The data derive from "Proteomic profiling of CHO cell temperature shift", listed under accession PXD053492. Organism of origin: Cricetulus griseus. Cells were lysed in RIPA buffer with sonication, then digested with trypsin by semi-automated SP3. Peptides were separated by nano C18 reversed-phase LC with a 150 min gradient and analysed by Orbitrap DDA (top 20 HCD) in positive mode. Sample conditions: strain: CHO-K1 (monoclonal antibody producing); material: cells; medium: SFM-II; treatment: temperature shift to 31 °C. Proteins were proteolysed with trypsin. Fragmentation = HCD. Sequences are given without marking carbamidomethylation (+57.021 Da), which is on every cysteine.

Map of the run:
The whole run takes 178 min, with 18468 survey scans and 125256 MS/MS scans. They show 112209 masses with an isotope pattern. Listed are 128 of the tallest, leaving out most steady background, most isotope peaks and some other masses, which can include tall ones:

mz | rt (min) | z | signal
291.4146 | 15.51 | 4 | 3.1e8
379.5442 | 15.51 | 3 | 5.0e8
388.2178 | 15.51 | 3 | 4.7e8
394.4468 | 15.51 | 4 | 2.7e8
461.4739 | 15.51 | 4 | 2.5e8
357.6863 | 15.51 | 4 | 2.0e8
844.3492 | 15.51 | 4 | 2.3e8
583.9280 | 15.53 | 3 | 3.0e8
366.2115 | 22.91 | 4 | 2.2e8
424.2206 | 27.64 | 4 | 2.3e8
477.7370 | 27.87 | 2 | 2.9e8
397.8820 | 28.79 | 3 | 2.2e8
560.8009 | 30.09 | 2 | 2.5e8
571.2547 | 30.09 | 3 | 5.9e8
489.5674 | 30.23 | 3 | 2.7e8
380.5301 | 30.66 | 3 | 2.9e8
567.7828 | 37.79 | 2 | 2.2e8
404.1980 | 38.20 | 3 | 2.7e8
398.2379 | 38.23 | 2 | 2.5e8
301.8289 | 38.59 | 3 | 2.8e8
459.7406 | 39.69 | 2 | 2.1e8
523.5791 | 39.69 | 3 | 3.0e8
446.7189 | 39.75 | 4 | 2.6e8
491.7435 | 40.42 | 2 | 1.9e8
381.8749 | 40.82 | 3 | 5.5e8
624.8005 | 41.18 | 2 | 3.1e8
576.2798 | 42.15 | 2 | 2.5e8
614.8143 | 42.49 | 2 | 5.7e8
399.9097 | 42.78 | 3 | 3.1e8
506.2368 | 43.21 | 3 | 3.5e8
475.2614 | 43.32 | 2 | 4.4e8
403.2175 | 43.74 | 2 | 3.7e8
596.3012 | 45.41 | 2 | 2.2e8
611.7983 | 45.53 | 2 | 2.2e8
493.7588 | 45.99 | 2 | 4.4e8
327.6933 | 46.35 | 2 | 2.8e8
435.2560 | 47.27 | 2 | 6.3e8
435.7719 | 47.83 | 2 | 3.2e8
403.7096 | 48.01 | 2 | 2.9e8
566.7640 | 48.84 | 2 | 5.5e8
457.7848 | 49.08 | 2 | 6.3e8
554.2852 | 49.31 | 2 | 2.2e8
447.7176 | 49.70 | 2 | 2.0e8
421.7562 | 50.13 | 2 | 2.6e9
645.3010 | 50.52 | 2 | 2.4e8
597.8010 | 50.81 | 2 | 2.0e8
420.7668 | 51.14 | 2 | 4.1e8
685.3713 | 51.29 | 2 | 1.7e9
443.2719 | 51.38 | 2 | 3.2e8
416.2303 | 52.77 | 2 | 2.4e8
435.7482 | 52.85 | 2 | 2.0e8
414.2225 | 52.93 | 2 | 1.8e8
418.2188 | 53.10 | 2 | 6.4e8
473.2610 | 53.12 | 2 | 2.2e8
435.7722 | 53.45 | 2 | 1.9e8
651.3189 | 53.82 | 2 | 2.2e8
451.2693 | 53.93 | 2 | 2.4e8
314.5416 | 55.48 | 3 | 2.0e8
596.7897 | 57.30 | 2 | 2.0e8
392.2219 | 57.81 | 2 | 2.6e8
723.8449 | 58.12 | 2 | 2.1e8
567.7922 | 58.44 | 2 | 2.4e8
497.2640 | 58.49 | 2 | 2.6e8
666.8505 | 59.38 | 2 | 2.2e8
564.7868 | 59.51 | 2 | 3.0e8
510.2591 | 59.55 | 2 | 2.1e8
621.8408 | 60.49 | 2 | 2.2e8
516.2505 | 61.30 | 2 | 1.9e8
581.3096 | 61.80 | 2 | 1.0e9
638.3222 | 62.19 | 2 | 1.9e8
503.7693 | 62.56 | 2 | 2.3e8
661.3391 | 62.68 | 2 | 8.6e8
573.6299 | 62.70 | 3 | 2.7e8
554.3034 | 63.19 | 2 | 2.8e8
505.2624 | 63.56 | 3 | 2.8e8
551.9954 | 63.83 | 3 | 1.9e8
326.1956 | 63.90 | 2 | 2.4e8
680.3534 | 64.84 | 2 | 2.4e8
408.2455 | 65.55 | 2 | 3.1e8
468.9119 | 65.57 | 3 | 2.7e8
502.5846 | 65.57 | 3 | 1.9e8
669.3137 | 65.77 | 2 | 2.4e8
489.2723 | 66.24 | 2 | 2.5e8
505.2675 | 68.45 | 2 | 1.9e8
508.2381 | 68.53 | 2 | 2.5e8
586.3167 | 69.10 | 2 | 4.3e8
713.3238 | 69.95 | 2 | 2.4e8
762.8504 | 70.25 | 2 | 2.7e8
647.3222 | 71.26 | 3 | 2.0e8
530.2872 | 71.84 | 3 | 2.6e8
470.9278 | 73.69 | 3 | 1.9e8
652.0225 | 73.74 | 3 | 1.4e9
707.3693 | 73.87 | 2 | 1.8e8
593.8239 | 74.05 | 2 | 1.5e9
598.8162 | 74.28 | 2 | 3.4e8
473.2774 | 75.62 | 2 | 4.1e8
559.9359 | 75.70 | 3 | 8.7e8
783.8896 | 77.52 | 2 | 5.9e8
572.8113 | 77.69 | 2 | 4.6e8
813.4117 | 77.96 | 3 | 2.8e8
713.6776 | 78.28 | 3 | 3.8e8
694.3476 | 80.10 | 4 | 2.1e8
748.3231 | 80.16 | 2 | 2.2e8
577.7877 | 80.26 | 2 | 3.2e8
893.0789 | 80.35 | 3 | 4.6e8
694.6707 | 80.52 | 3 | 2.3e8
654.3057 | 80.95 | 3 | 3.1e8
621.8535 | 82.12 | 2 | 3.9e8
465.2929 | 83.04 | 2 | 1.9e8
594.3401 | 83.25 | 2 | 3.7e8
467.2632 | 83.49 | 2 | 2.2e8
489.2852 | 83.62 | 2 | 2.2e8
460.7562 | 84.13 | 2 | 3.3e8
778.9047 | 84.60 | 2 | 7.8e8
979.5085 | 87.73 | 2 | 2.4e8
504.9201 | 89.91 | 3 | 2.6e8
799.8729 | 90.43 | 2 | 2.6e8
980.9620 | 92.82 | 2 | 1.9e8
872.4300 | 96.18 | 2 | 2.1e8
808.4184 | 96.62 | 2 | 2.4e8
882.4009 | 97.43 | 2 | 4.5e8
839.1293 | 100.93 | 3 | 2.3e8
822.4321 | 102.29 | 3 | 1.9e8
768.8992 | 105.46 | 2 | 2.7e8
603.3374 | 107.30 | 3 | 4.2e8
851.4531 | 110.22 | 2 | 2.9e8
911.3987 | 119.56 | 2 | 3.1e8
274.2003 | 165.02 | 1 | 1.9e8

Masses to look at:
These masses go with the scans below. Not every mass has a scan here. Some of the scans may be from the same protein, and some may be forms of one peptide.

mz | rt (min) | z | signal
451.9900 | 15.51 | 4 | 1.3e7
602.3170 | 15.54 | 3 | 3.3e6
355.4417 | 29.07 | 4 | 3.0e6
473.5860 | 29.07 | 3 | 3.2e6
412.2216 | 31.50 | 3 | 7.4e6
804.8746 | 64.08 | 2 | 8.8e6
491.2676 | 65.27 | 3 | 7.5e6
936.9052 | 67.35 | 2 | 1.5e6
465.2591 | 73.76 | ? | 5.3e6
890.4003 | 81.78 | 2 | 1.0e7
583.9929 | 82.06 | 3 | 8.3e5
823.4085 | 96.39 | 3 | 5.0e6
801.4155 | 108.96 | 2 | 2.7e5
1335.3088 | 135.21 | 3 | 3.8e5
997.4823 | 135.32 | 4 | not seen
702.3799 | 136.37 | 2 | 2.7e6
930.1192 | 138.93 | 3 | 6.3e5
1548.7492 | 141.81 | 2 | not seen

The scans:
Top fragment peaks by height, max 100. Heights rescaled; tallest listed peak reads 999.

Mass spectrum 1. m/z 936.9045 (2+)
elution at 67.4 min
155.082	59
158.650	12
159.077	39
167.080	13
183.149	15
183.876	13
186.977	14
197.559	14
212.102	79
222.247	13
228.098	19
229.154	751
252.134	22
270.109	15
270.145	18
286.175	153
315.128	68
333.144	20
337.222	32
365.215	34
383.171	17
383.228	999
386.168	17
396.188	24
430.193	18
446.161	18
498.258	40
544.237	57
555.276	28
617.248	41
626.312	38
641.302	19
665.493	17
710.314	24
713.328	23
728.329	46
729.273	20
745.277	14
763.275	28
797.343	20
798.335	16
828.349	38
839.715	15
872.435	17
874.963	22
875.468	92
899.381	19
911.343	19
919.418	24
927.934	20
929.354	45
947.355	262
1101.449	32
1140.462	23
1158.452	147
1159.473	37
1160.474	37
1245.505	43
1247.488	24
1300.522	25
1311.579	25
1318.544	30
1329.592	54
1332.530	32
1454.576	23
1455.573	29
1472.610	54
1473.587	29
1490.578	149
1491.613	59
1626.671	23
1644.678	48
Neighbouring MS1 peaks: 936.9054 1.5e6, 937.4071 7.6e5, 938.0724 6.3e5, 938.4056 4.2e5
Matched peaks:
155.08: int. PG
159.08: b2
212.10: int. PN
228.10: b3-H2O
229.15: y2
252.13: int. PGP
270.11: int. GDP
286.18: y3
315.13: b4-H2O
333.14: b4
383.23: y4
386.17: int. SSPN
396.19: int. SPNP
430.19: b5
498.26: y5
544.24: b6
555.28: y6
626.31: y7
641.30: b7
710.31: b8-H2O
728.33: b8
797.34: b9-H2O
798.34: b9-NH3
899.38: b10-NH3
1160.47: b12
1247.49: b13
1300.52: b14-H2O
1311.58: y14-H2O
1318.54: b14
1329.59: y14
1473.59: b16-NH3
1490.58: b16
1626.67: b18-H2O
1644.68: b18
Possible identities:
1. SASSPNPSSTEDSAGDPGPL	99%
Source protein: BAG family molecular chaperone regulator 3 (Bag3, G3ICC2)

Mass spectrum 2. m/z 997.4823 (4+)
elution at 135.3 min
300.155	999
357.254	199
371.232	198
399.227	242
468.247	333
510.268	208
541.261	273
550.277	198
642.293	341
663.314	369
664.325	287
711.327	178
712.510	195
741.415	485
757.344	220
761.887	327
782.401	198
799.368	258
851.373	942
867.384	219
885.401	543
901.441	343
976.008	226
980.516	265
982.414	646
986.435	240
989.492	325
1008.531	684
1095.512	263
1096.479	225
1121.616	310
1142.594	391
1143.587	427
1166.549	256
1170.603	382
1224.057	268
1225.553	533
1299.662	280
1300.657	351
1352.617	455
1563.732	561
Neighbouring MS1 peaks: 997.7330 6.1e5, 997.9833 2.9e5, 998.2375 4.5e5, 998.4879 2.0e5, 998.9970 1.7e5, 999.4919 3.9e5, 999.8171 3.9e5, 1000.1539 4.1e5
Matched peaks:
300.16: b3
371.23: a4
399.23: b4
468.25: int. ELQP
510.27: int. PGQVQ
541.26: int. PSNLE
663.31: y7
664.33: b7-NH3
851.37: y9
982.41: y10
1095.51: y11
1166.55: y22-H2O++
1170.60: b11
1224.06: y23++
1299.66: b12
1300.66: b12 isotope
1352.62: y13
Possible identities:
1. AIDVPGQVQVYELQPSNLESEQPLQEIMGMGAMAADK	90%
Source protein: BAG family molecular chaperone regulator 3 (Bag3, G3ICC2)

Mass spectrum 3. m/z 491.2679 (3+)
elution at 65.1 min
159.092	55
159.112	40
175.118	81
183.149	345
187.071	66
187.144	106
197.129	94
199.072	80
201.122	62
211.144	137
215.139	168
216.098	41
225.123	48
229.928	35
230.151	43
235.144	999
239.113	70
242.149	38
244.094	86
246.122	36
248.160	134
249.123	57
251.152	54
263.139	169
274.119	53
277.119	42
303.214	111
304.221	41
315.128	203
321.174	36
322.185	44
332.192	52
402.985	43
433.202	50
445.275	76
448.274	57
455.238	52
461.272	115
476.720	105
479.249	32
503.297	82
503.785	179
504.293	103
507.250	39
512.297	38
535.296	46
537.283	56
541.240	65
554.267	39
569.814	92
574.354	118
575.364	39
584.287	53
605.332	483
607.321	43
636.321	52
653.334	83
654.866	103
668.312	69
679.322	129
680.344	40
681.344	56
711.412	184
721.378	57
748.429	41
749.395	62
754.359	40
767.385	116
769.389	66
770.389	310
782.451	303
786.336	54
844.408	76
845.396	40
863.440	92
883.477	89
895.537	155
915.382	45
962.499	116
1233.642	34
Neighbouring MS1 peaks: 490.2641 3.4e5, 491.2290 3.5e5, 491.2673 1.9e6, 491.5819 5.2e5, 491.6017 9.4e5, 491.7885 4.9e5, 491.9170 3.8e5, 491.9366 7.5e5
Matched peaks:
187.07: int. AD
201.12: int. VT
216.10: int. DQ-CO
230.15: y2-H2O
235.14: a2
242.15: int. QL
244.09: int. DQ
248.16: y2
251.15: int. HL
263.14: b2
315.13: int. ADQ
322.19: int. LAH
448.27: y8++
461.27: y4
503.30: y9-H2O++
503.79: y9-NH3++
512.30: y9++
569.81: y10++
574.35: y5
605.33: y11++
654.87: y12++
711.41: y6
782.45: y7
895.54: y8
Possible identities:
1. YVADQLAHLNVTK	99%
Source protein: Mitochondrial ribosomal protein L57 (Mrpl57, G3H8I1)

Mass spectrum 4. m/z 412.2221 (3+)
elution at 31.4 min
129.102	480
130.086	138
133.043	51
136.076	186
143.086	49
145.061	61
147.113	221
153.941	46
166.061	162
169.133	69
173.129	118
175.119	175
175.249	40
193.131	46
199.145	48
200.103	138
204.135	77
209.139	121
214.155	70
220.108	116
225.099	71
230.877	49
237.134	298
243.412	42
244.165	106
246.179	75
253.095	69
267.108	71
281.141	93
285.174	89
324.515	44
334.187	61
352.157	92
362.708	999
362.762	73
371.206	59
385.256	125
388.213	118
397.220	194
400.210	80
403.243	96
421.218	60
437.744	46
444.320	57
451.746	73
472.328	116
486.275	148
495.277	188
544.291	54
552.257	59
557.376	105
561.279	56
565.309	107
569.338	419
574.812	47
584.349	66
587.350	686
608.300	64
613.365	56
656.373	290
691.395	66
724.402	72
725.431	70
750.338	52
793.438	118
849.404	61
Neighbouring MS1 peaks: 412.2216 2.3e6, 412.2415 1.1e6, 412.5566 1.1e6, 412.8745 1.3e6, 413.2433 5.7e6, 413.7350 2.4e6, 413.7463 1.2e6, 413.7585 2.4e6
Matched peaks:
145.06: b2
175.12: y1
193.13: y3++
281.14: b6-H2O++
285.17: y5++
334.19: int. PVH
385.26: y3
388.21: y7-H2O++
397.22: y7++
421.22: int. PVHS
437.74: y8-H2O++
486.28: y9-H2O++
495.28: y9++
561.28: b6-H2O
565.31: y11-H2O++
569.34: y5
656.37: y6
793.44: y7
Possible identities:
1. SGTPVHSPSPIR	99%
Source protein: BAG family molecular chaperone regulator 3 (Bag3, G3ICC2)

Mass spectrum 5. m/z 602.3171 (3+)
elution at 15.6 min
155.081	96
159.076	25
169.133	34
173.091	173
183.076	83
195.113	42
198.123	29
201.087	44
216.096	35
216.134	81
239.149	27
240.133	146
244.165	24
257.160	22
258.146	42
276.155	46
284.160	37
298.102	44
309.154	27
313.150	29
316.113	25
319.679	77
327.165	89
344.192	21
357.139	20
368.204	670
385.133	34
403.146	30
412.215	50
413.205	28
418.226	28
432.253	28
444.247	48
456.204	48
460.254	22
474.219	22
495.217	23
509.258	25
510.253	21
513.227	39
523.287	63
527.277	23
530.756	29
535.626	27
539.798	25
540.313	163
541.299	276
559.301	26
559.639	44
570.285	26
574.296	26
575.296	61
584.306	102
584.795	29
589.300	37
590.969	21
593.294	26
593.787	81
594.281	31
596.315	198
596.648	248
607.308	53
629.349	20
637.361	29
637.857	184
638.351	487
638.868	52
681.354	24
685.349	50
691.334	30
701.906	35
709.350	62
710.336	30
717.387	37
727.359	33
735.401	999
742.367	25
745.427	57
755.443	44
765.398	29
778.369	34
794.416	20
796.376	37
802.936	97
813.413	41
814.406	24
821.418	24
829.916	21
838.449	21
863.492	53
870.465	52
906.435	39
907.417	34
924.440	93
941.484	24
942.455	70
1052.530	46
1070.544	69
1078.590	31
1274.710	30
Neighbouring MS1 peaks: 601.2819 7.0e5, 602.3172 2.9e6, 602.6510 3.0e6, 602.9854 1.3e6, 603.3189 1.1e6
Matched peaks:
173.09: a2
183.08: b2-H2O
195.11: int. PP
198.12: int. SK-H2O
201.09: b2
216.10: int. SQ
216.13: int. SK
257.16: int. QK
258.15: y2-H2O
276.16: y2
284.16: int. PVS
298.10: b3-H2O
316.11: b3
319.68: y6++
344.19: int. SQK
368.20: y7++
385.13: b4-H2O
403.15: b4
432.25: y8++
444.25: y4
460.25: int. PPPPA
513.23: b5-H2O
523.29: y5-H2O
535.63: y15+++
539.80: y10++
540.31: int. PVSQK
541.30: y5
559.30: y16+++
559.64: y16+++ isotope
575.30: b11-H2O++
584.31: b11++
589.30: int. PPPPAE
596.32: p-H2O+++
596.65: p-NH3+++
629.35: y12-NH3++
637.86: y12++
638.35: y6
681.35: b13++
701.91: y13++
709.35: b7-H2O
710.34: b7-NH3
717.39: y7-H2O
727.36: b7
735.40: y7
745.43: y14++
765.40: b15++
794.42: y15-NH3++
796.38: b8-H2O
802.94: y15++
814.41: b8
821.42: b16-NH3++
829.92: b16++
838.45: y16++
863.49: y8
924.44: b9-H2O
942.46: b9
1052.53: b10-H2O
1070.54: b10
1078.59: y10
1274.71: y12
Possible identities:
1. EADSKPVSQKPPPPAEK	99%
Source protein: BAG family molecular chaperone regulator 3 (Bag3, G3ICC2)

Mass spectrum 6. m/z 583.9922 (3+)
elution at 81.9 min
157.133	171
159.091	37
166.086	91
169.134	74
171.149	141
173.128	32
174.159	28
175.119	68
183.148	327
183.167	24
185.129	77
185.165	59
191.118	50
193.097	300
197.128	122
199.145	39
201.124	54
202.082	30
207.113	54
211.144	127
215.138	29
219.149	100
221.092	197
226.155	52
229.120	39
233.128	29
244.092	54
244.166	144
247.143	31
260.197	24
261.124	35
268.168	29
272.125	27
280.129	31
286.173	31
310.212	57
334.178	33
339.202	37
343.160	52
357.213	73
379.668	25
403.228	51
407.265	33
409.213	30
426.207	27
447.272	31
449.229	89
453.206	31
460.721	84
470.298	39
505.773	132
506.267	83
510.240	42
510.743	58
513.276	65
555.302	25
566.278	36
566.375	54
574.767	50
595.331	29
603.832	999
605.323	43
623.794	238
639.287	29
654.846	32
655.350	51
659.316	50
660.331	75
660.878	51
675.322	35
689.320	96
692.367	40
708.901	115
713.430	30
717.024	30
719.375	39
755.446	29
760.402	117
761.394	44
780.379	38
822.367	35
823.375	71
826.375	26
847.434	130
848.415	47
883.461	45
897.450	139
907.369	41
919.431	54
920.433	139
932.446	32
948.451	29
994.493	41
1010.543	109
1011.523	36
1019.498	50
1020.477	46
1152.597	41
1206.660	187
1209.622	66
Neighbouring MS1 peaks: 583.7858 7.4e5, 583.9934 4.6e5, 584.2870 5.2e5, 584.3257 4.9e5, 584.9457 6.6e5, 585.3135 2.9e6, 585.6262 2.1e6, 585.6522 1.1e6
Matched peaks:
175.12: y1
193.10: a2
221.09: b2
310.21: int. IPV
334.18: b3
407.27: int. PIPV
447.27: int. PVIH
449.23: y7++
505.77: y8++
555.30: y9++
603.83: y10++
708.90: y12++
760.40: y6
897.45: y7
1010.54: y8
1206.66: y10
Possible identities:
1. GYIPIPVIHEQNITR	99%
Source protein: BAG family molecular chaperone regulator 3 (Bag3, G3ICC2)

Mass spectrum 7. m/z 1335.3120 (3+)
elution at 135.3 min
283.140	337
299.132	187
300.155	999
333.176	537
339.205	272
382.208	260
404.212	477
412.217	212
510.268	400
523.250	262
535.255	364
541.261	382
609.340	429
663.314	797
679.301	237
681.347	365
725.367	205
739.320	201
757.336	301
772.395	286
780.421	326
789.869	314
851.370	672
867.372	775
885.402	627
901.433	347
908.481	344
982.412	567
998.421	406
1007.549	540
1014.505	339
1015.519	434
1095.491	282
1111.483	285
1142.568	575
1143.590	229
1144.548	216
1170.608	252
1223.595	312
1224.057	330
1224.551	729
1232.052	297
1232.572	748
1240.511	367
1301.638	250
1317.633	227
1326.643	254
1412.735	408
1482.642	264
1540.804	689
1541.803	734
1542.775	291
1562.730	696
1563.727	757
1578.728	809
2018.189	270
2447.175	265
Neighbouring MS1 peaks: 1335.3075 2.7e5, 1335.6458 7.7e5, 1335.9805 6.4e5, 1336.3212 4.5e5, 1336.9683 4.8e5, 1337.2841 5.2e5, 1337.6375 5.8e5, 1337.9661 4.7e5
Matched peaks:
283.14: int. PGQ
299.13: int. PSN
300.16: b3
333.18: y3
382.21: int. VPGQ
404.21: y4
412.22: int. PSNL
510.27: int. PGQVQ
535.26: y5
541.26: int. PSNLE
663.31: y7
681.35: b7
780.42: b8
789.87: y15++
851.37: y9
908.48: b9
982.41: y10
1007.55: b10
1095.49: y11
1170.61: b11
1224.55: y12
1232.05: y23++
1412.74: b13
1540.80: b14
1541.80: b14 isotope
1578.73: y15
Possible identities:
1. AIDVPGQVQVYELQPSNLESEQP[+15.9949]LQEIMGMGAMAADK isolated at M+1	55%
2. AIDVPGQVQVYELQPSNLESEQPLQEIM[+15.9949]GMGAMAADK isolated at M+1	20%
3. AIDVPGQVQVYELQPSNLESEQPLQEIMGM[+15.9949]GAMAADK isolated at M+1	10%
4. anything else	15%
The doubt is over which residue is modified.
Source protein: BAG family molecular chaperone regulator 3 (Bag3, G3ICC2)

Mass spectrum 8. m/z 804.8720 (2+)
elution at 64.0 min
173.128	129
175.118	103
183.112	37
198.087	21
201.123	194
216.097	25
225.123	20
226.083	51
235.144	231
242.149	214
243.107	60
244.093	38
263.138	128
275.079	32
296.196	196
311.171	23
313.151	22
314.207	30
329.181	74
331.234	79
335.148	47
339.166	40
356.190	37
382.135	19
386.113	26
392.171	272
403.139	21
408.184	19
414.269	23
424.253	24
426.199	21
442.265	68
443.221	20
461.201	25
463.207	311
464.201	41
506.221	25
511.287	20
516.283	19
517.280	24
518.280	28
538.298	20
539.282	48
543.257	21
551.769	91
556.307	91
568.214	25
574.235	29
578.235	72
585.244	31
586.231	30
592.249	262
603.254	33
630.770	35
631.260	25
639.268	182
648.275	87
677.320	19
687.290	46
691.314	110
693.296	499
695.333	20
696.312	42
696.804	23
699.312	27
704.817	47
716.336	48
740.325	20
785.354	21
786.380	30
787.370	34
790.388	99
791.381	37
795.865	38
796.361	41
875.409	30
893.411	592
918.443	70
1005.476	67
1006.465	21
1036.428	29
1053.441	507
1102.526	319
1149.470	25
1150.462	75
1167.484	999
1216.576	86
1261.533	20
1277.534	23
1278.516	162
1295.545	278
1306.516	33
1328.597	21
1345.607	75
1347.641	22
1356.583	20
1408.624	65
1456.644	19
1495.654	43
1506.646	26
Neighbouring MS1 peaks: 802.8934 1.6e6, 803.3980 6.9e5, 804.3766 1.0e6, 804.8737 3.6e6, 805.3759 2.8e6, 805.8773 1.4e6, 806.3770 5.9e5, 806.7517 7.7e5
Matched peaks:
173.13: a2
175.12: y1
183.11: b2-H2O
201.12: b2
242.15: int. LQ
243.11: int. QN
275.08: int. NC
296.20: b3-H2O
311.17: int. SLQ-H2O
314.21: b3
329.18: int. SLQ
335.15: y2
356.19: int. LQN
392.17: y3
403.14: int. QNC
414.27: a4
424.25: b4-H2O
442.27: b4
443.22: int. SLQN
463.21: y4
538.30: b5-H2O
539.28: b5-NH3
556.31: b5
574.24: y5-H2O
592.25: y5
639.27: y11-H2O++
648.28: y11++
693.30: y6
699.31: b6-NH3
704.82: y12++
716.34: b6
785.35: b7-H2O
795.87: p-H2O++
796.36: p-NH3++
875.41: y8-H2O
893.41: y8
1053.44: y9
1149.47: y10-H2O
1150.46: y10-NH3
1167.48: y10
1277.53: y11-H2O
1278.52: y11-NH3
1295.55: y11
1408.62: y12
1495.65: y13
Possible identities:
1. LSLQNCSLTEAGCR	99%
Source protein: Ribonuclease inhibitor (Rnh1, A0A061IDQ0)

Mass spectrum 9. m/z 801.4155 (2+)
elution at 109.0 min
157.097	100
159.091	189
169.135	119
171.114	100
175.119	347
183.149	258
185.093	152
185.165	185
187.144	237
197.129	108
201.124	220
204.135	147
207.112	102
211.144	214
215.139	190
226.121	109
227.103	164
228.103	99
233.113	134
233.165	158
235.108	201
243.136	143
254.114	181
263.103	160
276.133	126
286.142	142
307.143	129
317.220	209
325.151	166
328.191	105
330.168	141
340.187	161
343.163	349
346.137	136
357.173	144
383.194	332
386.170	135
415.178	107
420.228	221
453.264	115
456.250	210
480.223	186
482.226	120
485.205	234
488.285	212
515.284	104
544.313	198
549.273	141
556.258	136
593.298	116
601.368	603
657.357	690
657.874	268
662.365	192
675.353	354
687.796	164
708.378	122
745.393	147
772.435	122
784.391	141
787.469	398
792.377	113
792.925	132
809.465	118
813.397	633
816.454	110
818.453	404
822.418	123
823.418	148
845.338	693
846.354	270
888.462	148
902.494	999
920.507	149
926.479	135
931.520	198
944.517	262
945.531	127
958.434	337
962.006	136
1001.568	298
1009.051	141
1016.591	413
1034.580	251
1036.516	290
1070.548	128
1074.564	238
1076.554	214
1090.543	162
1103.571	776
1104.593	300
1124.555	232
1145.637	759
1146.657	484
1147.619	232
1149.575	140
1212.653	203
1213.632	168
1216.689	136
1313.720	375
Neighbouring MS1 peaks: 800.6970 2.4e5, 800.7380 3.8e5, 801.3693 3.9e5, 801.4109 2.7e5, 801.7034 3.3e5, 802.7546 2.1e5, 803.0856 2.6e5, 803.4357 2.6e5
Matched peaks:
307.14: y2
386.17: b4
420.23: y3
482.23: b5-NH3
549.27: y4
657.36: y12++
662.37: y5
784.39: b8
818.45: y7
931.52: y8
1036.52: b11-NH3
1103.57: y10
1313.72: y12
Possible identities:
1. SSNPLGDLGVLELCK	99%
Source protein: Ribonuclease inhibitor (Rnh1, A0A061IDQ0)

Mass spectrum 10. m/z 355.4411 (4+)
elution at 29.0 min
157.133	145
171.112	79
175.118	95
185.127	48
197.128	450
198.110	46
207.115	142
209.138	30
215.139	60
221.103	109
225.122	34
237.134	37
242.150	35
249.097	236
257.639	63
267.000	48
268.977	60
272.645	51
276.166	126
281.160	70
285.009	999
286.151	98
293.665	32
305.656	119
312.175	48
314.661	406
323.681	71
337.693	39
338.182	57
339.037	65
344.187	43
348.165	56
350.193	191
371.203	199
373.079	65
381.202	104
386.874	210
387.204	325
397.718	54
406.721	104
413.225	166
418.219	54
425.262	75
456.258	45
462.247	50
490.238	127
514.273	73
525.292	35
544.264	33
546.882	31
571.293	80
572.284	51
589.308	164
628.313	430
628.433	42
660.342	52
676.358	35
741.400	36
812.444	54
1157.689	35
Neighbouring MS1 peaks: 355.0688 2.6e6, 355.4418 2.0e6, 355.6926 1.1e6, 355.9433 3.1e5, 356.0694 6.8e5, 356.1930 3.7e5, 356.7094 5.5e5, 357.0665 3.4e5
Matched peaks:
157.13: int. AL-CO
171.11: int. VA
175.12: y1
185.13: int. AL
198.11: y3-H2O++
207.12: y3++
209.14: int. HV-CO
215.14: a2
225.12: b2-H2O
237.13: int. HV
242.15: int. LQ
257.64: y4++
276.17: y2
286.15: y5++
305.66: y6-H2O++
314.66: y6++
350.19: y10+++
371.20: y7++
397.72: y8-H2O++
406.72: y8++
413.23: y3
456.26: y9++
490.24: b4-H2O
514.27: y4
571.29: y5
589.31: b5-H2O
628.31: y6
660.34: b6-H2O
741.40: y7
812.44: y8
Possible identities:
1. ELQHVALGGTHTR	99%
Source protein: Secretory carrier-associated membrane protein (Scamp3, A0A8C2MZ64)

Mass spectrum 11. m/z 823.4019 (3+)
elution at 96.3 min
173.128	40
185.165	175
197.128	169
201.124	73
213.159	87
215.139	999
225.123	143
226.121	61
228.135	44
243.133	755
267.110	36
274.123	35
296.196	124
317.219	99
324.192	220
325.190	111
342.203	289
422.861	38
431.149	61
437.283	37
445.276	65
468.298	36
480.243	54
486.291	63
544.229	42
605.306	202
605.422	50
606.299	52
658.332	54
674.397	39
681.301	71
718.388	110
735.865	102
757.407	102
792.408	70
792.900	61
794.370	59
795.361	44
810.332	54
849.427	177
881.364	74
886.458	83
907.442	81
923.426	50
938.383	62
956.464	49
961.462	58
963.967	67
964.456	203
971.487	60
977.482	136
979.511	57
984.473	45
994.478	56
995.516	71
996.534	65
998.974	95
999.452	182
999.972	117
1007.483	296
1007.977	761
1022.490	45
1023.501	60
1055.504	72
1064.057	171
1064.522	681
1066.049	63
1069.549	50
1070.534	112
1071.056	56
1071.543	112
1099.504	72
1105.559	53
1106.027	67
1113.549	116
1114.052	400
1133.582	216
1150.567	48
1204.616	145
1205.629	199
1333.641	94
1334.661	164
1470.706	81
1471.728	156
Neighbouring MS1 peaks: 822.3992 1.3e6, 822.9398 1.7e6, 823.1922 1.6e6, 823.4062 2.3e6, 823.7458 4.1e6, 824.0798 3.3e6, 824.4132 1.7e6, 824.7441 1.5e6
Matched peaks:
173.13: int. LS-CO
185.17: int. IV-CO
201.12: int. LS
213.16: int. IV
215.14: a2
225.12: b2-H2O
228.14: int. VQ
243.13: b2
267.11: int. HE
274.12: int. LC
317.22: y3
324.19: b3-H2O
342.20: b3
431.15: int. SNND
437.28: b4-H2O
445.28: y4
605.31: y5
658.33: y12-H2O++
718.39: y6
735.87: y13++
792.41: y14++
849.43: y7
963.97: y17++
977.48: y8
998.97: y18-NH3++
1007.48: y18++
1055.50: y19-NH3++
1113.55: y20++
1133.58: y10
1204.62: y11
1205.63: y11 isotope
1333.64: y12
1470.71: y13
Possible identities:
1. EIVLSNNDLHEAGVQMLCQGLK	90%
Source protein: Ribonuclease inhibitor (Rnh1, A0A061IDQ0)

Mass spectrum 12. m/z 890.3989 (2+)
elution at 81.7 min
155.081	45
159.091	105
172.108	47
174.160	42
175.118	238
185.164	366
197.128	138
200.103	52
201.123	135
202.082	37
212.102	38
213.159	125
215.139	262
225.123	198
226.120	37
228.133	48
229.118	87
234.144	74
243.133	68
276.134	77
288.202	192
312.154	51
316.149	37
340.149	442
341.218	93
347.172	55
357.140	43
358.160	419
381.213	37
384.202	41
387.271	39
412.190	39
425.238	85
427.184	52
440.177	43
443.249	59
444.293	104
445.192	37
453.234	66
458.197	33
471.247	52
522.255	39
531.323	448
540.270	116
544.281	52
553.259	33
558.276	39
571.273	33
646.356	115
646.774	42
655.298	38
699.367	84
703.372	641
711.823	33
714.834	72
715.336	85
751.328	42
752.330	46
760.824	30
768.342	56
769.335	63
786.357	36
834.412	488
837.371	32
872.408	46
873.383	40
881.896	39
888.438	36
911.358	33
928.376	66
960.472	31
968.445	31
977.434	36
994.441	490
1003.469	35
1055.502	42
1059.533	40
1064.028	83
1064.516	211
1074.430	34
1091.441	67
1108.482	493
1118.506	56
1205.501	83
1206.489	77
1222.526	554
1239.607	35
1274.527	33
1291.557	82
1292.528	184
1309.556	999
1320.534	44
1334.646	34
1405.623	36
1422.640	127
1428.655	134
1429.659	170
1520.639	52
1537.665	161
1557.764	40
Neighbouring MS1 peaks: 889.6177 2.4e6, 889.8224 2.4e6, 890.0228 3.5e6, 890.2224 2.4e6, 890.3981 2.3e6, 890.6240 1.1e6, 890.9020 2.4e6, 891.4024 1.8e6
Matched peaks:
175.12: y1
185.16: int. VL-CO
201.12: int. LS
202.08: int. SN
213.16: int. VL
215.14: a2
225.12: b2-H2O
229.12: int. LD
243.13: b2
288.20: y2
316.15: int. DLS
340.15: b3-H2O
358.16: b3
387.27: y3
443.25: a4
444.29: y4
453.23: b4-H2O
471.25: b4
531.32: y5
540.27: b5-H2O
558.28: b5
646.36: y6
646.77: y12-NH3++
703.37: y7
711.82: y13++
760.82: y14-NH3++
768.34: b7-H2O
769.34: y14++
786.36: b7
834.41: y8
881.90: p-NH3++
928.38: b8-H2O
994.44: y9
1108.48: y10
1205.50: y11-NH3
1222.53: y11
1291.56: y12-H2O
1292.53: y12-NH3
1309.56: y12
1405.62: y13-NH3
1422.64: y13
1520.64: y14-NH3
1537.67: y14
Possible identities:
1. ELDLSNNCMGDSGVLR	99%
Source protein: Ribonuclease inhibitor (Rnh1, A0A061IDQ0)

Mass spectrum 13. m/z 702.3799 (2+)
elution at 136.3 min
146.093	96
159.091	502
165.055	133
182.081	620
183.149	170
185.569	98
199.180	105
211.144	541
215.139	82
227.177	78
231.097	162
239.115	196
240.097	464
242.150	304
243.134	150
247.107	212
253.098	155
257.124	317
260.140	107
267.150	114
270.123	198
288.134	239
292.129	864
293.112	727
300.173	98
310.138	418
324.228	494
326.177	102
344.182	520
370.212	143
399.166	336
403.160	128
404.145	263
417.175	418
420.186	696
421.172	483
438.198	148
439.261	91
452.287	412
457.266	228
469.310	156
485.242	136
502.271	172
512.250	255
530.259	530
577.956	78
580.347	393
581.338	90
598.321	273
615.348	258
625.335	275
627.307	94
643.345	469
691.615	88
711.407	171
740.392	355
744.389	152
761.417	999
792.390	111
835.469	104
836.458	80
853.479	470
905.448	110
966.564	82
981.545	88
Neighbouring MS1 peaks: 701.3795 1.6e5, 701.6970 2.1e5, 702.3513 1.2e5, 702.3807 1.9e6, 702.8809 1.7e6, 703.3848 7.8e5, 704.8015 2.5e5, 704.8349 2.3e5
Matched peaks:
159.09: immonium W
182.08: y1
183.15: int. LP-CO
199.18: int. LL-CO
211.14: int. LP
215.14: int. EL-CO
227.18: int. LL
231.10: int. TE
242.15: int. IQ
243.13: int. EL
257.12: int. QQ
260.14: a2
270.12: b2-H2O
288.13: b2
292.13: y2-H2O
293.11: y2-NH3
310.14: y2
324.23: int. LLP
344.18: int. TEL
399.17: b3-H2O
417.18: b3
420.19: y3-H2O
421.17: y3-NH3
438.20: y3
452.29: int. PLIQ
457.27: int. TELL
512.25: b4-H2O
530.26: b4
580.35: int. PLIQQ
615.35: a5
625.34: b5-H2O
643.35: b5
740.39: b6
744.39: y6-NH3
761.42: y6
835.47: b7-H2O
853.48: b7
966.56: b8
Possible identities:
1. WTELLPLIQQY	99%
Source protein: Ribonuclease inhibitor (Rnh1, A0A061IDQ0)

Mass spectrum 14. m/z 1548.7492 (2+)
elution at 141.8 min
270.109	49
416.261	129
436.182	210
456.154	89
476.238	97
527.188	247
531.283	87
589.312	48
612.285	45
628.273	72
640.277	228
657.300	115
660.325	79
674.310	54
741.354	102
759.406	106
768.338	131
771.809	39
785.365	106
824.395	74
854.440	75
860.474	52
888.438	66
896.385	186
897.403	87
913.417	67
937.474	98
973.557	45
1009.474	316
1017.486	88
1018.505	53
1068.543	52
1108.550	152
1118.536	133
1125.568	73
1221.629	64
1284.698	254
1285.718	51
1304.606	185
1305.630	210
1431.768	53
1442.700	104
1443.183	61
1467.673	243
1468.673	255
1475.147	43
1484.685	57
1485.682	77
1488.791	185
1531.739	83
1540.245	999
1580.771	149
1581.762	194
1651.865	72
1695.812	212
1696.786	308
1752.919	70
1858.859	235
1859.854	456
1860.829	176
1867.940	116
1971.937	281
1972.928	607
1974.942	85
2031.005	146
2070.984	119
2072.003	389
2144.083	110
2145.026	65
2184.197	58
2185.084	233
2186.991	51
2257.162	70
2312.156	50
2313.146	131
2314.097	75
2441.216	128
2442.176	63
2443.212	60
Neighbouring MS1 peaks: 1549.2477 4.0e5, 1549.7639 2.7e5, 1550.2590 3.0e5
Matched peaks:
416.26: y3
456.15: b4-NH3
527.19: b5-NH3
531.28: y4
640.28: b6-NH3
657.30: b6
660.33: y5
759.41: y6
768.34: b7-NH3
785.37: b7
888.44: y7
896.39: b8-NH3
913.42: b8
1009.47: b9-NH3
1017.49: y8
1108.55: b10-NH3
1118.54: y9
1125.57: b10
1221.63: b11-NH3
1304.61: y10
1467.67: y11
1468.67: y11 isotope
1540.25: p-NH3++
1580.77: y12
1581.76: y12 isotope
1695.81: y13
1858.86: y14
1859.85: y14 isotope
1971.94: y15
1972.93: y15 isotope
2070.98: y16
2312.16: y18
2313.15: y18 isotope
Possible identities:
1. QPSCALQQLVLYDIYWTEEVEDQLR	99%
Source protein: Ribonuclease inhibitor (Rnh1, A0A061IDQ0)

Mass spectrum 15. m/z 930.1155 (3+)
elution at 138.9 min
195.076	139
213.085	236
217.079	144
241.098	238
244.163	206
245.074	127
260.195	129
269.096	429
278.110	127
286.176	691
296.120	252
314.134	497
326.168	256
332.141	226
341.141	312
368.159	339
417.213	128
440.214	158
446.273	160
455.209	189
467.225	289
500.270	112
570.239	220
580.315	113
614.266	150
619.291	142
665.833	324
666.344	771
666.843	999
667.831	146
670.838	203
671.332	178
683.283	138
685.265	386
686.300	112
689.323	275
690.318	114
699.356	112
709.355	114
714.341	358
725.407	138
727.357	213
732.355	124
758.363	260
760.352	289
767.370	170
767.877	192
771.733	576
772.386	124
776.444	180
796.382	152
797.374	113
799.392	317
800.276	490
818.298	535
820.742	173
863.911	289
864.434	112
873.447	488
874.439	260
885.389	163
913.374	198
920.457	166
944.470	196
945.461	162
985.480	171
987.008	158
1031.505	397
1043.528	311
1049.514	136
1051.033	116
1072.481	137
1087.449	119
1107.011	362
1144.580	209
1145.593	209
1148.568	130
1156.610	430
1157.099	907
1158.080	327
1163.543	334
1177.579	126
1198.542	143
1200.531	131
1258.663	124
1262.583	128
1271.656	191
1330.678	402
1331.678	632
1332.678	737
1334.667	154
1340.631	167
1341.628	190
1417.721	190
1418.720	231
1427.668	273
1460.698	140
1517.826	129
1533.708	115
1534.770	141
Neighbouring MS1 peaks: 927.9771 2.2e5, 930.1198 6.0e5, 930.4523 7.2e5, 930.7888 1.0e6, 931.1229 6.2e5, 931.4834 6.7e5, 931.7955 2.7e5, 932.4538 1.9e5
Matched peaks:
217.08: a2
245.07: b2
260.20: y2
446.27: y3
500.27: y8-NH3++
614.27: b6
665.83: y11++
709.36: b7-H2O
727.36: b7
1031.51: y17++
1144.58: y19++
1198.54: b11-H2O
1330.68: y11
1331.68: y11 isotope
1332.68: y11 2nd isotope
Possible identities:
1. DEGAQLLCESLLEPGCQLESLWIK	90%
Source protein: Ribonuclease inhibitor (Rnh1, A0A061IDQ0)

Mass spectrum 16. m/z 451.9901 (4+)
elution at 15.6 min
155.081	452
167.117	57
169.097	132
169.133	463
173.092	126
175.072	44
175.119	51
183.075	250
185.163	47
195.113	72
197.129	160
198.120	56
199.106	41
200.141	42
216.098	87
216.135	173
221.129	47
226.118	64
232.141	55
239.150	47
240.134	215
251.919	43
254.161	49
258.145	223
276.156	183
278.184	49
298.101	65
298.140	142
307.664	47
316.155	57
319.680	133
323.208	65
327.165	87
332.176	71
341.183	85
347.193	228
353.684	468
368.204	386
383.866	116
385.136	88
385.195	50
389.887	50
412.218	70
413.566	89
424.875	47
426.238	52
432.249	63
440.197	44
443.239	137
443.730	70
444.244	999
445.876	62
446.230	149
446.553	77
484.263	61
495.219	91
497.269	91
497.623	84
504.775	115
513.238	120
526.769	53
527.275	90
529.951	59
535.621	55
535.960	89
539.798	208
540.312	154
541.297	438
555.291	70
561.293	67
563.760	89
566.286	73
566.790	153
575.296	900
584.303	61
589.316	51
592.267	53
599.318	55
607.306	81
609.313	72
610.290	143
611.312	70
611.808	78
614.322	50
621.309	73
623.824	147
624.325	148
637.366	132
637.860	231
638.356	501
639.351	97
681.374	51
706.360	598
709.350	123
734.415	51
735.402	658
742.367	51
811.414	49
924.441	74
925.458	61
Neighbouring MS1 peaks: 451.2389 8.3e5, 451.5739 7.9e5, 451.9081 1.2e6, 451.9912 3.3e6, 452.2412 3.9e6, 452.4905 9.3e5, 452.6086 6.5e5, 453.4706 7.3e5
The same neutral mass as scan 5, at another charge and at about the same time. Recurring here: that scan's y6, y6++, y7, y7++, y8++, y10++, y12++ and y15+++.
Matched peaks:
167.12: int. PP-CO
169.10: int. PA
169.13: int. PV-CO
173.09: a2
183.08: b2-H2O
195.11: int. PP
197.13: int. PV
216.10: int. SQ
216.14: int. SK
258.15: y2-H2O
276.16: y2
298.10: b3-H2O
298.14: int. PAE
319.68: y6++
323.21: int. KPP
347.19: y3
368.20: y7++
385.14: b4-H2O
412.22: int. PVSQ
426.24: y4-H2O
432.25: y8++
444.24: y4
513.24: b5-H2O
526.77: b10-H2O++
535.62: y15+++
535.96: y15+++ isotope
539.80: y10++
540.31: int. PVSQK
541.30: y5
575.30: b11-H2O++
584.30: b11++
610.29: b6-H2O
623.82: b12-H2O++
624.33: b12-NH3++
637.37: int. PVSQKP
637.86: y12++
638.36: y6
709.35: b7-H2O
735.40: y7
924.44: b9-H2O
Possible identities:
1. EADSKPVSQKPPPPAEK	99%
Source protein: BAG family molecular chaperone regulator 3 (Bag3, G3ICC2)

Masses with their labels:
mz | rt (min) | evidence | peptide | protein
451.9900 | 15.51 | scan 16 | EADSKPVSQKPPPPAEK | Bag3
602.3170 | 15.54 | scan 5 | EADSKPVSQKPPPPAEK | Bag3
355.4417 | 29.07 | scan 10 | ELQHVALGGTHTR | Scamp3
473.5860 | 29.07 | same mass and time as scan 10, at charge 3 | ELQHVALGGTHTR | Scamp3
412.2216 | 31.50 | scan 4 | SGTPVHSPSPIR | Bag3
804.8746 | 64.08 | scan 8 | LSLQNCSLTEAGCR | Rnh1
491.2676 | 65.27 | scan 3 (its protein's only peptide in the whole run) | YVADQLAHLNVTK | Mrpl57 (rests on one peptide)
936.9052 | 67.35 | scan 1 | SASSPNPSSTEDSAGDPGPL | Bag3
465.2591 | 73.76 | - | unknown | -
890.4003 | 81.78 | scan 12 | ELDLSNNCMGDSGVLR | Rnh1
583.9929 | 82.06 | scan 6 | GYIPIPVIHEQNITR | Bag3
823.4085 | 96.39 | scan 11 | EIVLSNNDLHEAGVQMLCQGLK | Rnh1
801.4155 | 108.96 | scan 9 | SSNPLGDLGVLELCK | Rnh1
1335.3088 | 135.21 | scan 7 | AIDVPGQVQVYELQPSNLESEQP[+15.9949]LQEIMGMGAMAADK isolated at M+1 (site uncertain) | Bag3
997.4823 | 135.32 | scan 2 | AIDVPGQVQVYELQPSNLESEQPLQEIMGMGAMAADK | Bag3
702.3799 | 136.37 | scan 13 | WTELLPLIQQY | Rnh1
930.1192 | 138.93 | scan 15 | DEGAQLLCESLLEPGCQLESLWIK | Rnh1
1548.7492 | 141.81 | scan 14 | QPSCALQQLVLYDIYWTEEVEDQLR | Rnh1

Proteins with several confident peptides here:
- Scans 1, 2, 4, 5, 6, 7 and 16: 5 peptides of BAG family molecular chaperone regulator 3 (Bag3, G3ICC2). These scans cover residues 206-220, 285-296, 343-359, 495-531 and 552-571 of its 571 residues.
- Scans 8, 9, 11, 12, 13, 14 and 15: 7 peptides of Ribonuclease inhibitor (Rnh1, A0A061IDQ0). These scans cover residues 53-63, 123-136, 207-228, 331-354, 382-396, 435-450 and 457-481 of its 494 residues.